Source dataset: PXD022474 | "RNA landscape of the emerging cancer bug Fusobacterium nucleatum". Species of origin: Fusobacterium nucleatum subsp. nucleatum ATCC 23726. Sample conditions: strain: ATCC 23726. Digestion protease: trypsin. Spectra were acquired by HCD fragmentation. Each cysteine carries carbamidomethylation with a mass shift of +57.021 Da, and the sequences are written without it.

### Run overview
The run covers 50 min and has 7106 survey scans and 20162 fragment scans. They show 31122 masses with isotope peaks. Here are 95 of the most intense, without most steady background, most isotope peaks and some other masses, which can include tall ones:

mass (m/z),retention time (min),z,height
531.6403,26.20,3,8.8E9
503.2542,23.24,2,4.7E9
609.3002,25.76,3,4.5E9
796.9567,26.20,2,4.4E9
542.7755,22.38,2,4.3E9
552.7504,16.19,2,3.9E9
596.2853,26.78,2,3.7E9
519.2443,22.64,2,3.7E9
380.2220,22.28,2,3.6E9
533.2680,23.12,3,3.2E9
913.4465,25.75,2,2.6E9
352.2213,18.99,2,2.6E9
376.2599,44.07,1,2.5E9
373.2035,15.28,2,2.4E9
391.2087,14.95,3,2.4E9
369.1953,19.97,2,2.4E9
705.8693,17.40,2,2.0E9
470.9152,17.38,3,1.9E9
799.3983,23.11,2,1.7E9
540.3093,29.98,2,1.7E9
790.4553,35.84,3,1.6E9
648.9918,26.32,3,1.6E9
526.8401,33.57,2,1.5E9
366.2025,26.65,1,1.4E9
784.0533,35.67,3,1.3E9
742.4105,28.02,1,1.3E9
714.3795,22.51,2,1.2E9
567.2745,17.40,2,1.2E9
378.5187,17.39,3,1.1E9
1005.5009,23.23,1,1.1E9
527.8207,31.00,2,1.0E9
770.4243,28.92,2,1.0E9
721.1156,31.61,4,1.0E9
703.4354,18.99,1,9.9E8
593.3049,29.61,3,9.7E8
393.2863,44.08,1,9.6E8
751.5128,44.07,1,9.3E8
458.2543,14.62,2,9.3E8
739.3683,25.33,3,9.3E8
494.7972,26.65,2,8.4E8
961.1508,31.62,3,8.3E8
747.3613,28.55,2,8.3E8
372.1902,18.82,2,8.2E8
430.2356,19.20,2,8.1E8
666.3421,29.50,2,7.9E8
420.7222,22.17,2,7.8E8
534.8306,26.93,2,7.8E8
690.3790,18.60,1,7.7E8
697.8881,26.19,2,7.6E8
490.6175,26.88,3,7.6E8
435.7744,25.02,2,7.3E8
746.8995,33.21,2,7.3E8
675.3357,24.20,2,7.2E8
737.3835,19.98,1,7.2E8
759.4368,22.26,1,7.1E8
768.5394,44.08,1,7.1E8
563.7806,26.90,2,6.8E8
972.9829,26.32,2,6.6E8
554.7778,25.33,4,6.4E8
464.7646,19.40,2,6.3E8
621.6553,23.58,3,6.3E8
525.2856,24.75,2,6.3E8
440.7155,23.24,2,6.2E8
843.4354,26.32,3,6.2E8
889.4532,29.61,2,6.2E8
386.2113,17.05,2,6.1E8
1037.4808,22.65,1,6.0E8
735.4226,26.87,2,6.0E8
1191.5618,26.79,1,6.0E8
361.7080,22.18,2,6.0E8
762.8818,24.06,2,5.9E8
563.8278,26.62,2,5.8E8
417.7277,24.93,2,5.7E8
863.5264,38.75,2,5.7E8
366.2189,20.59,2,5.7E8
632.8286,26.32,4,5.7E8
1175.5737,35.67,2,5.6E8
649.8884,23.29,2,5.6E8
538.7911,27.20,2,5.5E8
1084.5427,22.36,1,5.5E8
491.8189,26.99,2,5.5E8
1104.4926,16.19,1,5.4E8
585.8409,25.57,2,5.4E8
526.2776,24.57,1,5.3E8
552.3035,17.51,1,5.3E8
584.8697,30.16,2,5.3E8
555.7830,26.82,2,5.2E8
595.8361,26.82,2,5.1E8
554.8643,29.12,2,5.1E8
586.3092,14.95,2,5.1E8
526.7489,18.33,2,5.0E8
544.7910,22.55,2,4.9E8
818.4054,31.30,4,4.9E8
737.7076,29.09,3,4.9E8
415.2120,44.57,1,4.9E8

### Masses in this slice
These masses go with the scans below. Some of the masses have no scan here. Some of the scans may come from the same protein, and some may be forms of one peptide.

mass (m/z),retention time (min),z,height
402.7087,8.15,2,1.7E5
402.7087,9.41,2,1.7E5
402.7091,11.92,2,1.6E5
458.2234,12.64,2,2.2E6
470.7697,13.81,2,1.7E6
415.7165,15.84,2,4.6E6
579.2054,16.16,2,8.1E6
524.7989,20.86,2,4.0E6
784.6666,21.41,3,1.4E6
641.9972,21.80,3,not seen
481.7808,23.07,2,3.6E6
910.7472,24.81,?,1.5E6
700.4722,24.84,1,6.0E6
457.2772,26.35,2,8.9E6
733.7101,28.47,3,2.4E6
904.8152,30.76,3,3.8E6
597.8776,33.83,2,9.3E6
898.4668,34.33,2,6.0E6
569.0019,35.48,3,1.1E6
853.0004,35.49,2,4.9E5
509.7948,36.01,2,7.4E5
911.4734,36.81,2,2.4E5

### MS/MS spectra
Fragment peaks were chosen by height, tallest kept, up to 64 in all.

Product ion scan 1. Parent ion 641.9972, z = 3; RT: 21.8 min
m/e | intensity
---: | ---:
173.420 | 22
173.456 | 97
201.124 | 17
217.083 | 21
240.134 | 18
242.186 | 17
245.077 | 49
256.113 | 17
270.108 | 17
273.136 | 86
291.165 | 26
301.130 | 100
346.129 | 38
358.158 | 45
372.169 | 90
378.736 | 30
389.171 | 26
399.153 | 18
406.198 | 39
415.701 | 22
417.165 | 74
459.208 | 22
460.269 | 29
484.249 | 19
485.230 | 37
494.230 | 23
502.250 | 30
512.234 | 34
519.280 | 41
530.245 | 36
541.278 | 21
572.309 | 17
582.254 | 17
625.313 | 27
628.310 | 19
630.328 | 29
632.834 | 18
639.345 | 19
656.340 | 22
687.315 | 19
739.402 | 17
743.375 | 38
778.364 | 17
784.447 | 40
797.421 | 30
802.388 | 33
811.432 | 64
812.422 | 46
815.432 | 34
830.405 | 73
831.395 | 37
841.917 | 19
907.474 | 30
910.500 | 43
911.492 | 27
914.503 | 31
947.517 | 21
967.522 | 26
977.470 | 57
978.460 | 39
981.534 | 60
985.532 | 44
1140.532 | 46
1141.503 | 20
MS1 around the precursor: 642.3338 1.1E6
Peak identities: y3 +GSK = 291.17, y4 +D = 406.20, y5 +I = 519.28, y6 +H = 656.34, y7 +S = 743.38, y8 +S = 830.41, y8++ = 415.70, y9 +F = 977.47, y10 +Y = 1140.53, y15++ = 841.92, b2 +KI = 242.19, b7 = 784.45, b8 +Y = 947.52, y4-NH3 = 389.17, y5-NH3 = 502.25
Suggested sequence: KIKEEGVYFSSHIDGSK 99%
From: Queuine tRNA-ribosyltransferase (tgt, Q8RDN0)

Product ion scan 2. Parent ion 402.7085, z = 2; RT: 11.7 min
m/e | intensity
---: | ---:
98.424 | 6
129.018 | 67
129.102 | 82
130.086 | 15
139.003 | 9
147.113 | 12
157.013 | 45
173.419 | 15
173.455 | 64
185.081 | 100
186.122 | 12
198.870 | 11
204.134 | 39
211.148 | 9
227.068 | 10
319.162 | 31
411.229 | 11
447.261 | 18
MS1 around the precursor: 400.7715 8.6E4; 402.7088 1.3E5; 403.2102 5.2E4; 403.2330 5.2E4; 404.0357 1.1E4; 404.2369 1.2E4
Peak identities: y1 +K = 147.11, y2 +G = 204.13, y3 +D = 319.16, y4 +K = 447.26, y1-H2O = 129.10, y1-NH3 = 130.09, y2-H2O = 186.12
Suggested sequence: IEDKDGK 90%
From: a variant or close relative of Queuine tRNA-ribosyltransferase (tgt, Q8RDN0)

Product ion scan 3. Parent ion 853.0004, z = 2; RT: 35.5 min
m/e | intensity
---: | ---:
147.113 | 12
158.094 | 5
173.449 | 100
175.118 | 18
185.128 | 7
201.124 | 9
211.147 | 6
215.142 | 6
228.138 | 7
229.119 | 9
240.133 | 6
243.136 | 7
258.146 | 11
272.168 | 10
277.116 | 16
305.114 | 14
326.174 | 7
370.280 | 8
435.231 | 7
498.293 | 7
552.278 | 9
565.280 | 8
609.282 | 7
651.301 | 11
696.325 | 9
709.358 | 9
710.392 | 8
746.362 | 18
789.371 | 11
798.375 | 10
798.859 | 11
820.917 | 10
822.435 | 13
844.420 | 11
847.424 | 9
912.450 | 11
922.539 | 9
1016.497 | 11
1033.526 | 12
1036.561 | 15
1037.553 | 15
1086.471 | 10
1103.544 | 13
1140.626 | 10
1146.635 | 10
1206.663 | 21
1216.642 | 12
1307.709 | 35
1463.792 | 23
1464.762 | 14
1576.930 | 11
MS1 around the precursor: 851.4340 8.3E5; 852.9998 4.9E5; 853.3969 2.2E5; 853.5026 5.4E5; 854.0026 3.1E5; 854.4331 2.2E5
Peak identities: y1 +R = 175.12, y5 = 709.36, y6 +I = 822.44, y8 +TL = 1036.56, y10 +GL = 1206.66, y11 +T = 1307.71, y13 +GV = 1463.79, y1-NH3 = 158.09
Suggested sequence: KLGVTGLTLIEYLER 99%
From: Small ribosomal subunit protein uS4 (rpsD, Q8RE43)

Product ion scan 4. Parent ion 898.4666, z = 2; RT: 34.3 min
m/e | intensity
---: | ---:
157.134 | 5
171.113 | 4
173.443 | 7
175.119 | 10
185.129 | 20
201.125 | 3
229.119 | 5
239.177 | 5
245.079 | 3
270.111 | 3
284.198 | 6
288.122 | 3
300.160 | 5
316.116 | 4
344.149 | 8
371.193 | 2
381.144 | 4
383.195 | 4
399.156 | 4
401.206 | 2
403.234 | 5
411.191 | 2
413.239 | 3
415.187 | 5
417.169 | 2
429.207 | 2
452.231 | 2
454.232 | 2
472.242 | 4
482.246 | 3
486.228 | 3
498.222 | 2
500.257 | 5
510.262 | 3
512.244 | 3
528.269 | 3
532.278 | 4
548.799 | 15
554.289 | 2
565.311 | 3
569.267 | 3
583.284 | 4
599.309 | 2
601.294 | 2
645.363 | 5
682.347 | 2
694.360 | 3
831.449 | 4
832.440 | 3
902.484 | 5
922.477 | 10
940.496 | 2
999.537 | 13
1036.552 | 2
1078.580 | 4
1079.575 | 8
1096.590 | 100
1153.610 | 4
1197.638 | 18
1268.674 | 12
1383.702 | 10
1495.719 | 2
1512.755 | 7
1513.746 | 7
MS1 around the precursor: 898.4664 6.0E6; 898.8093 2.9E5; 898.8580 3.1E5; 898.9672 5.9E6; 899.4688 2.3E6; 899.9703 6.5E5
Peak identities: y1 +R = 175.12, y3 +LD = 403.23, y4 +E = 532.28, y5 +L = 645.36, y6 +W = 831.45, y7 +A = 902.48, y8 +P = 999.54, y9 +P = 1096.59, y9++ = 548.80, y10 +T = 1197.64, y11 +A = 1268.67, y12 +D = 1383.70, y13 +E = 1512.76, b2 +LA = 185.13, b3 +V = 284.20, b4 +E = 413.24, b5 +D = 528.27, b6 +A = 599.31, y9-H2O = 1078.58, y9-NH3 = 1079.58, y13-NH3 = 1495.72, b5-H2O = 510.26, b7-H2O = 682.35, a2 = 157.13, int. AV = 171.11, int. VE-CO = 201.13, int. VE = 229.12, int. ED = 245.08, int. DAT-H2O = 270.11, int. DAT = 288.12, int. AVE = 300.16, int. EDA = 316.12, int. VED = 344.15, int. AVED = 415.19, int. PPAW = 452.23, int. AWLE = 500.26, int. PPAWLE = 694.36, y13 M+1 = 1513.75
Suggested sequence: LAVEDATPPAWLELDR 99%
From: Small ribosomal subunit protein uS4 (rpsD, Q8RE43)

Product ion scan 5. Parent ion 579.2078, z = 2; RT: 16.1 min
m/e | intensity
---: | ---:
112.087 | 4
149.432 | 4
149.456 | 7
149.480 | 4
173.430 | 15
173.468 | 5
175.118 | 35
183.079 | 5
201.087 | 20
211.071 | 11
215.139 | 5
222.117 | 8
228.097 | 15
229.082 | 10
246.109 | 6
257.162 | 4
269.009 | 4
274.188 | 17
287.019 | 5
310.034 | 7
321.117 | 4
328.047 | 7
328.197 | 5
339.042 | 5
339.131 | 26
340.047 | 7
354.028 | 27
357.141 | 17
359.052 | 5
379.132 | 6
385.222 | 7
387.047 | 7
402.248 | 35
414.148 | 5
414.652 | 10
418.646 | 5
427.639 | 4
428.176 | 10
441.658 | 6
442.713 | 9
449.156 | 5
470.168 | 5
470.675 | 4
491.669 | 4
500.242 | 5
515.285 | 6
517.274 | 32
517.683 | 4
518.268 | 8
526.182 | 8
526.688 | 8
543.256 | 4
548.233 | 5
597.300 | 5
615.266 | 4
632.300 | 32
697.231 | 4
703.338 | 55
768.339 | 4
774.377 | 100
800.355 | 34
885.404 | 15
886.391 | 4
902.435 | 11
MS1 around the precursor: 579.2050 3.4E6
Peak identities: -
Suggested sequence: unassigned

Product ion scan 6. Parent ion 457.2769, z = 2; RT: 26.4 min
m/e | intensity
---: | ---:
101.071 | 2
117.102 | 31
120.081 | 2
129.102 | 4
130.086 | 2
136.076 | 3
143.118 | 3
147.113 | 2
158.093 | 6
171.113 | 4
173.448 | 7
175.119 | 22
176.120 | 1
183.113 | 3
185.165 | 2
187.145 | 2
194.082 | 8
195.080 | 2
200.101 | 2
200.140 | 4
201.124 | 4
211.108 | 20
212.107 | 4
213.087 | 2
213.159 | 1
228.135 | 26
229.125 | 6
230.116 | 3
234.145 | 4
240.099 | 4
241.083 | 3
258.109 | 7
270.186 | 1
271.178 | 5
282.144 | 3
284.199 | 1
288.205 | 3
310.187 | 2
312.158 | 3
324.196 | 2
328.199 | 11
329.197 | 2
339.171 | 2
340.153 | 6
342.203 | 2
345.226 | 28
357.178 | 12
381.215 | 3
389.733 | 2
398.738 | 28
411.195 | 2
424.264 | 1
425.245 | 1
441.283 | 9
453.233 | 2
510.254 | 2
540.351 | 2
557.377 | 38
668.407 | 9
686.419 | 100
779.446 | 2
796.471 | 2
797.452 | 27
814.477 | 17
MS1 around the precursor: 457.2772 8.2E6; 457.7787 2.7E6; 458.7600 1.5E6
Peak identities: y1 +R = 175.12, y2 +L = 288.21, y3 +G = 345.23, y5 +VL = 557.38, y6 +E = 686.42, y7 +Q = 814.48, b2 +VQ = 228.14, b3 +E = 357.18, y1-NH3 = 158.09, y2-NH3 = 271.18, y3-NH3 = 328.20, y4-NH3 = 441.28, y5-NH3 = 540.35, y6-H2O = 668.41, y7-H2O = 796.47, y7-NH3 = 797.45, y7-H2O++ = 398.74, b2-NH3 = 211.11, b3-H2O = 339.17, b3-NH3 = 340.15, a2 = 200.14, int. LG-CO = 143.12, int. LG = 171.11, int. VL-CO = 185.17, int. VL = 213.16, int. QE-CO = 230.12, int. QE-H2O = 240.10, int. QE = 258.11, int. LGL = 284.20, int. EVL = 342.20, imm Q = 101.07, y1 M+1 = 176.12
Suggested sequence: VQEVLGLR 99%
From: Queuine tRNA-ribosyltransferase (tgt, Q8RDN0)

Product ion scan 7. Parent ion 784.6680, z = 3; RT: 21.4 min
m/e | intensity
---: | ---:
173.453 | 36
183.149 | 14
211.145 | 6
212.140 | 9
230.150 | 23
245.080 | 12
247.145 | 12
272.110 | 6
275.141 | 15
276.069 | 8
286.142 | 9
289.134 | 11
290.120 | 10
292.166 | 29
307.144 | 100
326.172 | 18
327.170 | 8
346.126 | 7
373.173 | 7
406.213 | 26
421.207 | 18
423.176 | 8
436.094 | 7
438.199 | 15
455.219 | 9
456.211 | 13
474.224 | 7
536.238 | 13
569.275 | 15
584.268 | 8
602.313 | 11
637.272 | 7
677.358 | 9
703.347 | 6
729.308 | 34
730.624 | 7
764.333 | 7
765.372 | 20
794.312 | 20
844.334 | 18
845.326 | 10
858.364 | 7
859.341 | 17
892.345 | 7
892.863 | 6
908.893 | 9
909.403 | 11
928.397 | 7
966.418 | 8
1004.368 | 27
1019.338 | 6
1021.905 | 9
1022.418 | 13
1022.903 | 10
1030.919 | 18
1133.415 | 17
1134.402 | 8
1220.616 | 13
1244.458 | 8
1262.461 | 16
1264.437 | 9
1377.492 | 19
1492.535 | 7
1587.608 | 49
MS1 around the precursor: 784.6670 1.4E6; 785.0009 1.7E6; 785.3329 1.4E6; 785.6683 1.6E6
Peak identities: y2 +CK = 307.14, y3 +V = 406.21, y4 +Y = 569.28, y5 +C = 729.31, y6 +D = 844.33, y7 +C = 1004.37, y8 +E = 1133.42, y9 +E = 1262.46, y10 +D = 1377.49, y12 +PL = 1587.61, y12++ = 794.31, y13++ +K = 858.36, y14++ +T = 908.89, y16++ +ED = 1030.92, b2 +YK = 292.17, b3 +E = 421.21, b4 +D = 536.24, b5 +T = 637.27, b6 +K = 765.37, b14++ = 892.35, y2-H2O = 289.13, y2-NH3 = 290.12, y9-H2O = 1244.46, y16-H2O++ = 1021.91, y16-NH3++ = 1022.42, b2-NH3 = 275.14, int. PL-CO = 183.15, int. PL = 211.15, int. TK-H2O = 212.14, int. TK = 230.15, int. ED = 245.08, int. PLD = 326.17, int. EDT = 346.13, int. KED = 373.17, int. CDC = 436.09, int. PLDE = 455.22, int. KEDT = 474.22
Suggested sequence: YKEDTKPLDEECDCYVCK 99%
From: Queuine tRNA-ribosyltransferase (tgt, Q8RDN0)

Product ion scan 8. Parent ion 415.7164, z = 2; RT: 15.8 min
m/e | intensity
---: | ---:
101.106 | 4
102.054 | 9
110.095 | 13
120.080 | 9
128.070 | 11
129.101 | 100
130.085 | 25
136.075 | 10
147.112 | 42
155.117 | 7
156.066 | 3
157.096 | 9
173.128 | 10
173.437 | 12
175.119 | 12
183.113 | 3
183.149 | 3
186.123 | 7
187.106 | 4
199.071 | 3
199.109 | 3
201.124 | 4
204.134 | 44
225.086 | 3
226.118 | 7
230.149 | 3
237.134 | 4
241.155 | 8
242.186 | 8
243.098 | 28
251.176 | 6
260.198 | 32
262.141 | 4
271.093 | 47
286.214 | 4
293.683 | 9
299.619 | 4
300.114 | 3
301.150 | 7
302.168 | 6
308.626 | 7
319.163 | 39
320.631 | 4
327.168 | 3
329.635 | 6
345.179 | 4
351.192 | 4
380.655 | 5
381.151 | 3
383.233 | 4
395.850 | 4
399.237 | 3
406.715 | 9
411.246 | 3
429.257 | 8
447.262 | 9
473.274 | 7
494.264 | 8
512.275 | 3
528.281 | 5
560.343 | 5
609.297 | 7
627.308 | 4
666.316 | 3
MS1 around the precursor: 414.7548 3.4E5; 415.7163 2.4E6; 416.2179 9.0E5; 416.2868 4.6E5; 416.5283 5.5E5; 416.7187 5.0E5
Compared with scan 2, the neutral mass is about 26.02 Da heavier. The peaks in common include scan 2's y1, y2, y3 and y4.
Peak identities: y1 +K = 147.11, y2 +G = 204.13, y3 +D = 319.16, y4 +K = 447.26, b4 = 512.28, b5 +D = 627.31, y1-H2O = 129.10, y1-NH3 = 130.09, y2-H2O = 186.12, y2-NH3 = 187.11, y3-H2O = 301.15, b4-H2O = 494.26, b5-H2O = 609.30, b6-H2O = 666.32, a2 = 241.16, prec-H2O++ = 406.72
Suggested sequence: [+26.0157]-IEDKDGK 90%
From: a variant or close relative of Queuine tRNA-ribosyltransferase (tgt, Q8RDN0)

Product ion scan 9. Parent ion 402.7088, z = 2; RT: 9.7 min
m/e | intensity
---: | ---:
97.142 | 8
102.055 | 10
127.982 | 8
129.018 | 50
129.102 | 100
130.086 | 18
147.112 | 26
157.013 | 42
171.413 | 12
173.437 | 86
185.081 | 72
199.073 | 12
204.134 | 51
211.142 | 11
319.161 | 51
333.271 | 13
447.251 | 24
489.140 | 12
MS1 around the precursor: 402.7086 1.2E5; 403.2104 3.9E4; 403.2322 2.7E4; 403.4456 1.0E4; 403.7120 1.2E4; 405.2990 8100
Same precursor as scan 2, but 2 min earlier. The peaks in common include scan 2's y1, y2, y3 and y4.
Peak identities: y1 +K = 147.11, y2 +G = 204.13, y3 +D = 319.16, y4 +K = 447.25, y1-H2O = 129.10, y1-NH3 = 130.09, imm E = 102.06
Suggested sequence: IEDKDGK 85%
From: a variant or close relative of Queuine tRNA-ribosyltransferase (tgt, Q8RDN0)

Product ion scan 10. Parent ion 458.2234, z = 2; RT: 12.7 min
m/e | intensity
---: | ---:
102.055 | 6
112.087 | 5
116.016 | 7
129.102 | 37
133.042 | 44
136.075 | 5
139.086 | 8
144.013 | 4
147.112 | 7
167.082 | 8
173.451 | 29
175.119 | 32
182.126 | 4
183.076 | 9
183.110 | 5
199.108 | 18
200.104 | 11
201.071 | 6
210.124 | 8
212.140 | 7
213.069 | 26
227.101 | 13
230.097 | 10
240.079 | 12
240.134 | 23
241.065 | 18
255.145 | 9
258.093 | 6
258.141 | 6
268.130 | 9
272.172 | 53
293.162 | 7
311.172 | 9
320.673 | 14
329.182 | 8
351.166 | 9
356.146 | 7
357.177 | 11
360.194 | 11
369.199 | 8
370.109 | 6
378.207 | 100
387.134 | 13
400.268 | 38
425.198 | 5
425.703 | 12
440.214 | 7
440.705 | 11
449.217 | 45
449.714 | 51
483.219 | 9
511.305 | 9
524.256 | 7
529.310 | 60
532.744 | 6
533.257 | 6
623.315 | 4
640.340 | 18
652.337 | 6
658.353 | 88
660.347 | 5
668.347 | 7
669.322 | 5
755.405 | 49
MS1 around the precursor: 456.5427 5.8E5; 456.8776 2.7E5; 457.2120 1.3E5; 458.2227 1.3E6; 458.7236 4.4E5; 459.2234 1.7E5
Peak identities: y1 +R = 175.12, y2 +P = 272.17, y3 +K = 400.27, y4 +E = 529.31, y5 +E = 658.35, y6 +P = 755.41, y6++ = 378.21, b2 +CP = 258.09, b3 +E = 387.13, y2-NH3 = 255.15, y4-H2O = 511.31, y5-H2O = 640.34, y5-H2O++ = 320.67, y6-H2O++ = 369.20, b2-H2O = 240.08, a1 = 133.04, a2 = 230.10, prec-H2O++ = 449.22, int. PE-CO = 199.11, int. PE = 227.10, int. PEE = 356.15, imm E = 102.06, imm R-NH3 = 112.09
Suggested sequence: CPEEKPR 99%
From: Queuine tRNA-ribosyltransferase (tgt, Q8RDN0)

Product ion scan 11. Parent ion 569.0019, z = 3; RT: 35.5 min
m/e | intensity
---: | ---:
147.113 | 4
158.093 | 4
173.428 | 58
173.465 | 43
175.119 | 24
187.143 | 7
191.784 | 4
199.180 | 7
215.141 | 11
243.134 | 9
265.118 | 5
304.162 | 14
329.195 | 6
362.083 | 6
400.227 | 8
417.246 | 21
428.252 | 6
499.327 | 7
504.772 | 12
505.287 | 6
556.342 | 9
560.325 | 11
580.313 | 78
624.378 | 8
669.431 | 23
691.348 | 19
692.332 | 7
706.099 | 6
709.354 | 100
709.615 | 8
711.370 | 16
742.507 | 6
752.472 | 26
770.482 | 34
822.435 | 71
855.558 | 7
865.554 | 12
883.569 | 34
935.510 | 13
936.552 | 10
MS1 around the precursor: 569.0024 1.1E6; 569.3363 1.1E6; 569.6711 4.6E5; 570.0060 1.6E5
Same neutral mass as scan 3, in a different charge state and at about the same time. Shared peaks include that scan's y1, y5 and y6.
Peak identities: y1 +R = 175.12, y2 +E = 304.16, y3 +L = 417.25, y4 +Y = 580.31, y5 +E = 709.35, y6 +I = 822.44, y7 +L = 935.51, b5 = 499.33, b6 +G = 556.34, b7 +L = 669.43, b8 +T = 770.48, b9 +L = 883.57, y1-NH3 = 158.09, y3-NH3 = 400.23, y5-H2O = 691.35, y5-NH3 = 692.33, b8-H2O = 752.47, b9-H2O = 865.55, int. LT-CO = 187.14, int. LT = 215.14, int. IE = 243.13
Suggested sequence: KLGVTGLTLIEYLER 99%
From: Small ribosomal subunit protein uS4 (rpsD, Q8RE43)

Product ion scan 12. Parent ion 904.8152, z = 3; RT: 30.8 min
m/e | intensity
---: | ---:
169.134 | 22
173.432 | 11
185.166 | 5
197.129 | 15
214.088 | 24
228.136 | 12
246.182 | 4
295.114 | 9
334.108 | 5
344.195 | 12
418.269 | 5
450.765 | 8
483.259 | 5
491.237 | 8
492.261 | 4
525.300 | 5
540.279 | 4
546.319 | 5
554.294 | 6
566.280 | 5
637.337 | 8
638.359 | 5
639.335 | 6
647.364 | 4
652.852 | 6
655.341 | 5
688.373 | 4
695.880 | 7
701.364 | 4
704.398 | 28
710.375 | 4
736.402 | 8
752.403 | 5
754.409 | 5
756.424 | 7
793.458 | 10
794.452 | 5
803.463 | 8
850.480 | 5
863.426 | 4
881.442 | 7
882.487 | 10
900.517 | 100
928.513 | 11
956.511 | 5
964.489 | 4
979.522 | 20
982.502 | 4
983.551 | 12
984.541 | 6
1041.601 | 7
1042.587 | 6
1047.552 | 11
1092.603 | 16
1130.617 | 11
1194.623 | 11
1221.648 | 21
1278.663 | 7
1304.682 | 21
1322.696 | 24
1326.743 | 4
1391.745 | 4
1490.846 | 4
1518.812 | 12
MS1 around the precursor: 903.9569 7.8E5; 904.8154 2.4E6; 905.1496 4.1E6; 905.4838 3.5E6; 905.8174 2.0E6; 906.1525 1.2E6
Peak identities: y2 +VK = 246.18, y4 +AT = 418.27, y5 +Q = 546.32, y6 +T = 647.36, y7 +G = 704.40, y8 +V = 803.46, y9 +P = 900.52, y9++ = 450.77, y10 +M[+15.9949] = 1047.55, y11 +F = 1194.62, y13++ +PV = 695.88, b3 +AGV = 228.14, b8 = 793.46, b9 +G = 850.48, b10 +E = 979.52, b11 +I = 1092.60, b12 +E = 1221.65, b13 +T = 1322.70, b14++ +P = 710.38, b15 +V = 1518.81, y10-CH4SO = 983.55, y11-CH4SO = 1130.62, y13-CH4SO = 1326.74, b6-H2O = 525.30, b13-H2O = 1304.68, b13-H2O++ = 652.85, b14-H2O++ = 701.36, int. PV-CO = 169.13, int. PV = 197.13, int. PVF = 344.20, int. PVGTQ = 483.26, int. PVGTQA = 554.29
Suggested sequence: AGVITTLHGEIETPVFM[+15.9949]PVGTQATVK 99%
From: Queuine tRNA-ribosyltransferase (tgt, Q8RDN0)

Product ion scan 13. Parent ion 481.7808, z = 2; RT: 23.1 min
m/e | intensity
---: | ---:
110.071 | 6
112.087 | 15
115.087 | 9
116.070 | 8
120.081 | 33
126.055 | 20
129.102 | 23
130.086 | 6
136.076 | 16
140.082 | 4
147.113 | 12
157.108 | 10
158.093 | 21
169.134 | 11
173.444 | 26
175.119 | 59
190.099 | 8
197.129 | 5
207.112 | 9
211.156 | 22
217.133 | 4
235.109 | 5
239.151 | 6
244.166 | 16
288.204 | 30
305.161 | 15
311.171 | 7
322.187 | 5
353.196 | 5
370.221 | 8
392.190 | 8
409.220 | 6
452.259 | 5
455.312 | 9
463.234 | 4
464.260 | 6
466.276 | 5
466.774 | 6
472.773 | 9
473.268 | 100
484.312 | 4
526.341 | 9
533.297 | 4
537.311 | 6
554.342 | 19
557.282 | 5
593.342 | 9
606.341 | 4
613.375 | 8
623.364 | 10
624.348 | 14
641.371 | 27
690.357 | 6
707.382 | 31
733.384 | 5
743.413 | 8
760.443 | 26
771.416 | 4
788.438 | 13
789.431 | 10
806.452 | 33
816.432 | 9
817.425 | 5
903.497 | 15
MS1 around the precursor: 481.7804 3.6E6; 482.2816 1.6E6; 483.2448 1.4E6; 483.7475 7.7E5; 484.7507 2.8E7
Peak identities: y1 +R = 175.12, y2 +F = 322.19, y3 +S = 409.22, y5 +IA = 593.34, y6 +N = 707.38, y7 +V = 806.45, b3 +RVN = 370.22, b5 +IA = 554.34, b6 +S = 641.37, b7 +F = 788.44, y1-H2O = 157.11, y1-NH3 = 158.09, y2-NH3 = 305.16, y3-NH3 = 392.19, y4-NH3 = 463.23, y6-NH3 = 690.36, y7-NH3 = 789.43, b2-NH3 = 239.15, b3-NH3 = 353.20, b4-NH3 = 466.28, b5-NH3 = 537.31, b6-H2O = 623.36, b6-NH3 = 624.35, b7-NH3 = 771.42, a6 = 613.38, a7 = 760.44, prec-H2O++ = 472.77, prec-NH3++ = 473.27, int. SF-CO = 207.11, int. SF = 235.11, imm R-NH3 = 112.09, imm F = 120.08
Suggested sequence: RVNIASFR 99%
From: Small ribosomal subunit protein uS4 (rpsD, Q8RE43)

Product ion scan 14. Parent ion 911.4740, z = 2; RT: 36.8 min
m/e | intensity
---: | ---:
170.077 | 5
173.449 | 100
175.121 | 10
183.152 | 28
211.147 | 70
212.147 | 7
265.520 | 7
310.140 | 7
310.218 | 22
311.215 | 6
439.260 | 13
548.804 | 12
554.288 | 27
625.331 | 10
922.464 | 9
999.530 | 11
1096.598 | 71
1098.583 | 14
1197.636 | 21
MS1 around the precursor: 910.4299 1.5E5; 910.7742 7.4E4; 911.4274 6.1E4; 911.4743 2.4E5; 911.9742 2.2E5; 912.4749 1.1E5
Relative to scan 4, this peptide measures about 26.01 Da heavier. Recurring here: scan 4's y1, y8, y9, y9++ and y10. Moved by the same mass: that scan's b2 to 211.15, b3 to 310.22, b4 to 439.26, b5 to 554.29, b6 to 625.33.
Peak identities: y1 +R = 175.12, y8 = 999.53, y9 +P = 1096.60, y9++ = 548.80, y10 +T = 1197.64, b2 +[+26.0157]-LA = 211.15, b3 +V = 310.22, b4 +E = 439.26, b5 +D = 554.29, b6 +A = 625.33, a2 = 183.15
Suggested sequence: [+26.0157]-LAVEDATPPAWLELDR 90%
From: Small ribosomal subunit protein uS4 (rpsD, Q8RE43)

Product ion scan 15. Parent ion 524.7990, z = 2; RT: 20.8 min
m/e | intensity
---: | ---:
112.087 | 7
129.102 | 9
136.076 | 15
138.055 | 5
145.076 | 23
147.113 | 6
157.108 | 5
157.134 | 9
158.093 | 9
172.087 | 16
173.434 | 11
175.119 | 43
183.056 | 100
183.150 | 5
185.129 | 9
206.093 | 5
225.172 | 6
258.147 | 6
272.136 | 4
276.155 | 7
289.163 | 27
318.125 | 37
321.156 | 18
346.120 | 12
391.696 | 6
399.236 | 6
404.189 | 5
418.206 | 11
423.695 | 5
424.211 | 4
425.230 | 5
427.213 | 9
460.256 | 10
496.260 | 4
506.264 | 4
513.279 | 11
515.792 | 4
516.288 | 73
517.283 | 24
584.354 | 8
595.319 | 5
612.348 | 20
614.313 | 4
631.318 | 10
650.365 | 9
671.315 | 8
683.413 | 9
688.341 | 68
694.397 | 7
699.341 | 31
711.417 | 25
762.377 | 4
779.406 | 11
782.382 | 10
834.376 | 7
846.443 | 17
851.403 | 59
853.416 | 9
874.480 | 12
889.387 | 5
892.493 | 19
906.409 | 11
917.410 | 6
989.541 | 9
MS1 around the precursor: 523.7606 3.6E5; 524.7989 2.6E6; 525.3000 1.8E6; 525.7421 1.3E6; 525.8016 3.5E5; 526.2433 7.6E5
Peak identities: y1 +R = 175.12, y5 = 650.37, y6 +E = 779.41, y7 +L = 892.49, b3 +RLE = 399.24, b4 +N = 513.28, b5 +V = 612.35, b6 +V = 711.42, b7 +Y = 874.48, y1-H2O = 157.11, y1-NH3 = 158.09, y2-NH3 = 321.16, y6-NH3 = 762.38, b5-NH3 = 595.32, b6-NH3 = 694.40, a5 = 584.35, prec-H2O++ = 515.79, prec-NH3++ = 516.29, imm R-NH3 = 112.09, imm Y = 136.08
Suggested sequence: RLENVVYR 99%
From: Small ribosomal subunit protein uS4 (rpsD, Q8RE43)

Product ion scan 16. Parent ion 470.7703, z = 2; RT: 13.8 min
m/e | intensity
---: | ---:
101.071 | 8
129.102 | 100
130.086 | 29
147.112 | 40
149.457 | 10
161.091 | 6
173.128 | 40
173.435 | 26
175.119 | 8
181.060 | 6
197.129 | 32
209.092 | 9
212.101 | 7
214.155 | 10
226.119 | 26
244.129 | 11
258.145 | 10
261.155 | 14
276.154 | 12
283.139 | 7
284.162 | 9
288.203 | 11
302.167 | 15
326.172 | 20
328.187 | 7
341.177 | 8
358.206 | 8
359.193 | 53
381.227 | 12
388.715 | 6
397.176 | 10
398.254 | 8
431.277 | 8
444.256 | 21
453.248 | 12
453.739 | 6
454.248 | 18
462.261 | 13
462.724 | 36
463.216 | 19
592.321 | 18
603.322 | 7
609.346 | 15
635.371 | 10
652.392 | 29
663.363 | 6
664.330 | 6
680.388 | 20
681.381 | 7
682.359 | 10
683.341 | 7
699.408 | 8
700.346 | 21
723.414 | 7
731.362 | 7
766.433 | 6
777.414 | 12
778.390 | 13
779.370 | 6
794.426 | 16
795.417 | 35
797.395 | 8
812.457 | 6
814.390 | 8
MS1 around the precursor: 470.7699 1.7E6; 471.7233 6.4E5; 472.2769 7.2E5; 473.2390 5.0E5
Peak identities: y1 +K = 147.11, y2 +N = 261.16, b3 +QIR = 398.25, b5 +PN = 609.35, b6 +A = 680.39, b7 +N = 794.43, y1-H2O = 129.10, y1-NH3 = 130.09, y2-NH3 = 244.13, y6-NH3 = 682.36, b3-NH3 = 381.23, b5-NH3 = 592.32, b6-NH3 = 663.36, b7-H2O++ = 388.72, a1 = 101.07, a2 = 214.16, a6 = 652.39, a7 = 766.43, prec-NH3++ = 462.26, int. PNA = 283.14
Suggested sequence: QIRPNANK 95%
From: Small ribosomal subunit protein uS4 (rpsD, Q8RE43)

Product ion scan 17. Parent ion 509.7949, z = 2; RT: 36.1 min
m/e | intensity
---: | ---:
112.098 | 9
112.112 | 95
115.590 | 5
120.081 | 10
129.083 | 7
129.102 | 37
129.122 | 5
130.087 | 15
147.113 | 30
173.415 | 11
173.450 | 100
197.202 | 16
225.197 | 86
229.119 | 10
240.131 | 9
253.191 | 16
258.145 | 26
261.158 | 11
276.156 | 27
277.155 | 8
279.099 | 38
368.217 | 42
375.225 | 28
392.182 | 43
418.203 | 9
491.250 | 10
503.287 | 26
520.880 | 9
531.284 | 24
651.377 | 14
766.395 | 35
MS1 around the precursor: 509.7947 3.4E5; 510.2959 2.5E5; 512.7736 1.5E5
Peak identities: y1 +K = 147.11, y2 +E = 276.16, y3 +V = 375.23, y5 +YI = 651.38, y6 +D = 766.40, b2 +[+26.0157]-IL = 253.19, b3 +D = 368.22, b4 +Y = 531.28, y1-H2O = 129.10, y1-NH3 = 130.09, y2-H2O = 258.15, a1 = 112.11, a2 = 225.20, a4 = 503.29, int. LD = 229.12, int. YI = 277.16, int. DY = 279.10, int. LDY = 392.18, int. DYIV = 491.25
Suggested sequence: [+26.0157]-ILDYIVEK 90%
From: Queuine tRNA-ribosyltransferase (tgt, Q8RDN0)

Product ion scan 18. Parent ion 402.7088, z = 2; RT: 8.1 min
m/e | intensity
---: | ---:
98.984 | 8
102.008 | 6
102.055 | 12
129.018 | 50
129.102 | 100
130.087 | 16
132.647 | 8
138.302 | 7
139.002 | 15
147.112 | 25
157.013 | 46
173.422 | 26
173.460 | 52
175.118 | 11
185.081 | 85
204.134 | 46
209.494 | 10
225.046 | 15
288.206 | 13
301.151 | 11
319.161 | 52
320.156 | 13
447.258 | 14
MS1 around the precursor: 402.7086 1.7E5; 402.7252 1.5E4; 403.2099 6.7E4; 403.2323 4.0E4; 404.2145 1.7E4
Same precursor as scan 9, but 2 min earlier. Shared peaks include scan 9's y1, y2, y3 and y4.
Peak identities: y1 +K = 147.11, y2 +G = 204.13, y3 +D = 319.16, y4 +K = 447.26, y1-H2O = 129.10, y1-NH3 = 130.09, y3-H2O = 301.15, imm E = 102.06
Suggested sequence: IEDKDGK 80%
From: a variant or close relative of Queuine tRNA-ribosyltransferase (tgt, Q8RDN0), if the peptide is right

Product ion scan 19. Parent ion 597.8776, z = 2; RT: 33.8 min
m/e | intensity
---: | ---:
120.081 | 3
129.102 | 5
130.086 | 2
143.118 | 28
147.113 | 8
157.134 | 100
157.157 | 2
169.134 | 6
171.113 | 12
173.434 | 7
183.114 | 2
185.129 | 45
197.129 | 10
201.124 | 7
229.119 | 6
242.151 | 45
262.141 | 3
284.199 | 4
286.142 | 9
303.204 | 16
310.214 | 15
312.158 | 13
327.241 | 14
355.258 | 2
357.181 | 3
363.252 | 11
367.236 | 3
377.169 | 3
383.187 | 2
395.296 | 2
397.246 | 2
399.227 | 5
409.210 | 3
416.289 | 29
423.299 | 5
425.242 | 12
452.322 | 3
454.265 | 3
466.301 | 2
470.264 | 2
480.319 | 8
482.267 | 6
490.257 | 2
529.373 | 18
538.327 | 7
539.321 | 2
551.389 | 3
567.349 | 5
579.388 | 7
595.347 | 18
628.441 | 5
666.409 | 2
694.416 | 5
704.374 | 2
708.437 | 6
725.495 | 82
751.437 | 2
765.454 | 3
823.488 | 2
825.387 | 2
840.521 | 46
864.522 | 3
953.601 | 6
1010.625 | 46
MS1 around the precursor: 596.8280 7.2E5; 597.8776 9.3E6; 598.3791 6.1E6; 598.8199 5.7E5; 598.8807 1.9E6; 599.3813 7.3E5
Peak identities: y1 +K = 147.11, y3 +GV = 303.20, y4 +L = 416.29, y5 +I = 529.37, y6 +V = 628.44, y7 +P = 725.50, y7++ = 363.25, y8 +D = 840.52, y9 +I = 953.60, y10 +G = 1010.63, b2 +AL = 185.13, b3 +G = 242.15, b5 +ID = 470.26, y1-H2O = 129.10, y1-NH3 = 130.09, y8-NH3 = 823.49, a2 = 157.13, int. LG-CO = 143.12, int. PV-CO = 169.13, int. LG = 171.11, int. PV = 197.13, int. ID-CO = 201.12, int. ID = 229.12, int. LGI = 284.20, int. GID = 286.14, int. PVI = 310.21, int. DPV = 312.16, int. LGID = 399.23, int. PVIL = 423.30, int. IDPV = 425.24, int. PVILG = 480.32, int. PVILGV = 579.39
Suggested sequence: ALGIDPVILGVK 99%
From: Small ribosomal subunit protein uS4 (rpsD, Q8RE43)

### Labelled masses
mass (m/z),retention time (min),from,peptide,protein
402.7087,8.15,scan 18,IEDKDGK (uncertain),"a variant or close relative of tgt, if the peptide is right"
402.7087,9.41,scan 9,IEDKDGK,a variant or close relative of tgt
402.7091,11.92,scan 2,IEDKDGK,a variant or close relative of tgt
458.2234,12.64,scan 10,CPEEKPR,tgt
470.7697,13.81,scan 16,QIRPNANK,rpsD
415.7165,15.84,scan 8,[+26.0157]-IEDKDGK,a variant or close relative of tgt
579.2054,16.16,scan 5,unlabelled,-
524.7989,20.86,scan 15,RLENVVYR,rpsD
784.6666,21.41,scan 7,YKEDTKPLDEECDCYVCK,tgt
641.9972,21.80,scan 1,KIKEEGVYFSSHIDGSK,tgt
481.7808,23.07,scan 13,RVNIASFR,rpsD
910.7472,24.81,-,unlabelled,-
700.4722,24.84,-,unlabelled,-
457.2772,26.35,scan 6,VQEVLGLR,tgt
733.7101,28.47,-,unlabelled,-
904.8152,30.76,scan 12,AGVITTLHGEIETPVFM[+15.9949]PVGTQATVK,tgt
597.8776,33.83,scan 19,ALGIDPVILGVK,rpsD
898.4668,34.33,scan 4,LAVEDATPPAWLELDR,rpsD
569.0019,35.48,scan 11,KLGVTGLTLIEYLER,rpsD
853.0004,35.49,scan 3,KLGVTGLTLIEYLER,rpsD
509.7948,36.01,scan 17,[+26.0157]-ILDYIVEK,tgt
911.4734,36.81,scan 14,[+26.0157]-LAVEDATPPAWLELDR,rpsD

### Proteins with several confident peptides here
- Scans 1, 2, 6, 7, 8, 9, 10, 12 and 17: 7 peptides of Queuine tRNA-ribosyltransferase (tgt, Q8RDN0) or of its close relatives. Scan 18 may belong here too.
- Scans 3, 4, 11, 13, 14, 15, 16 and 19: 6 peptides of Small ribosomal subunit protein uS4 (rpsD, Q8RE43). These scans cover residues 14-25, 31-38, 74-96, 121-128 and 149-164 of its 195 residues.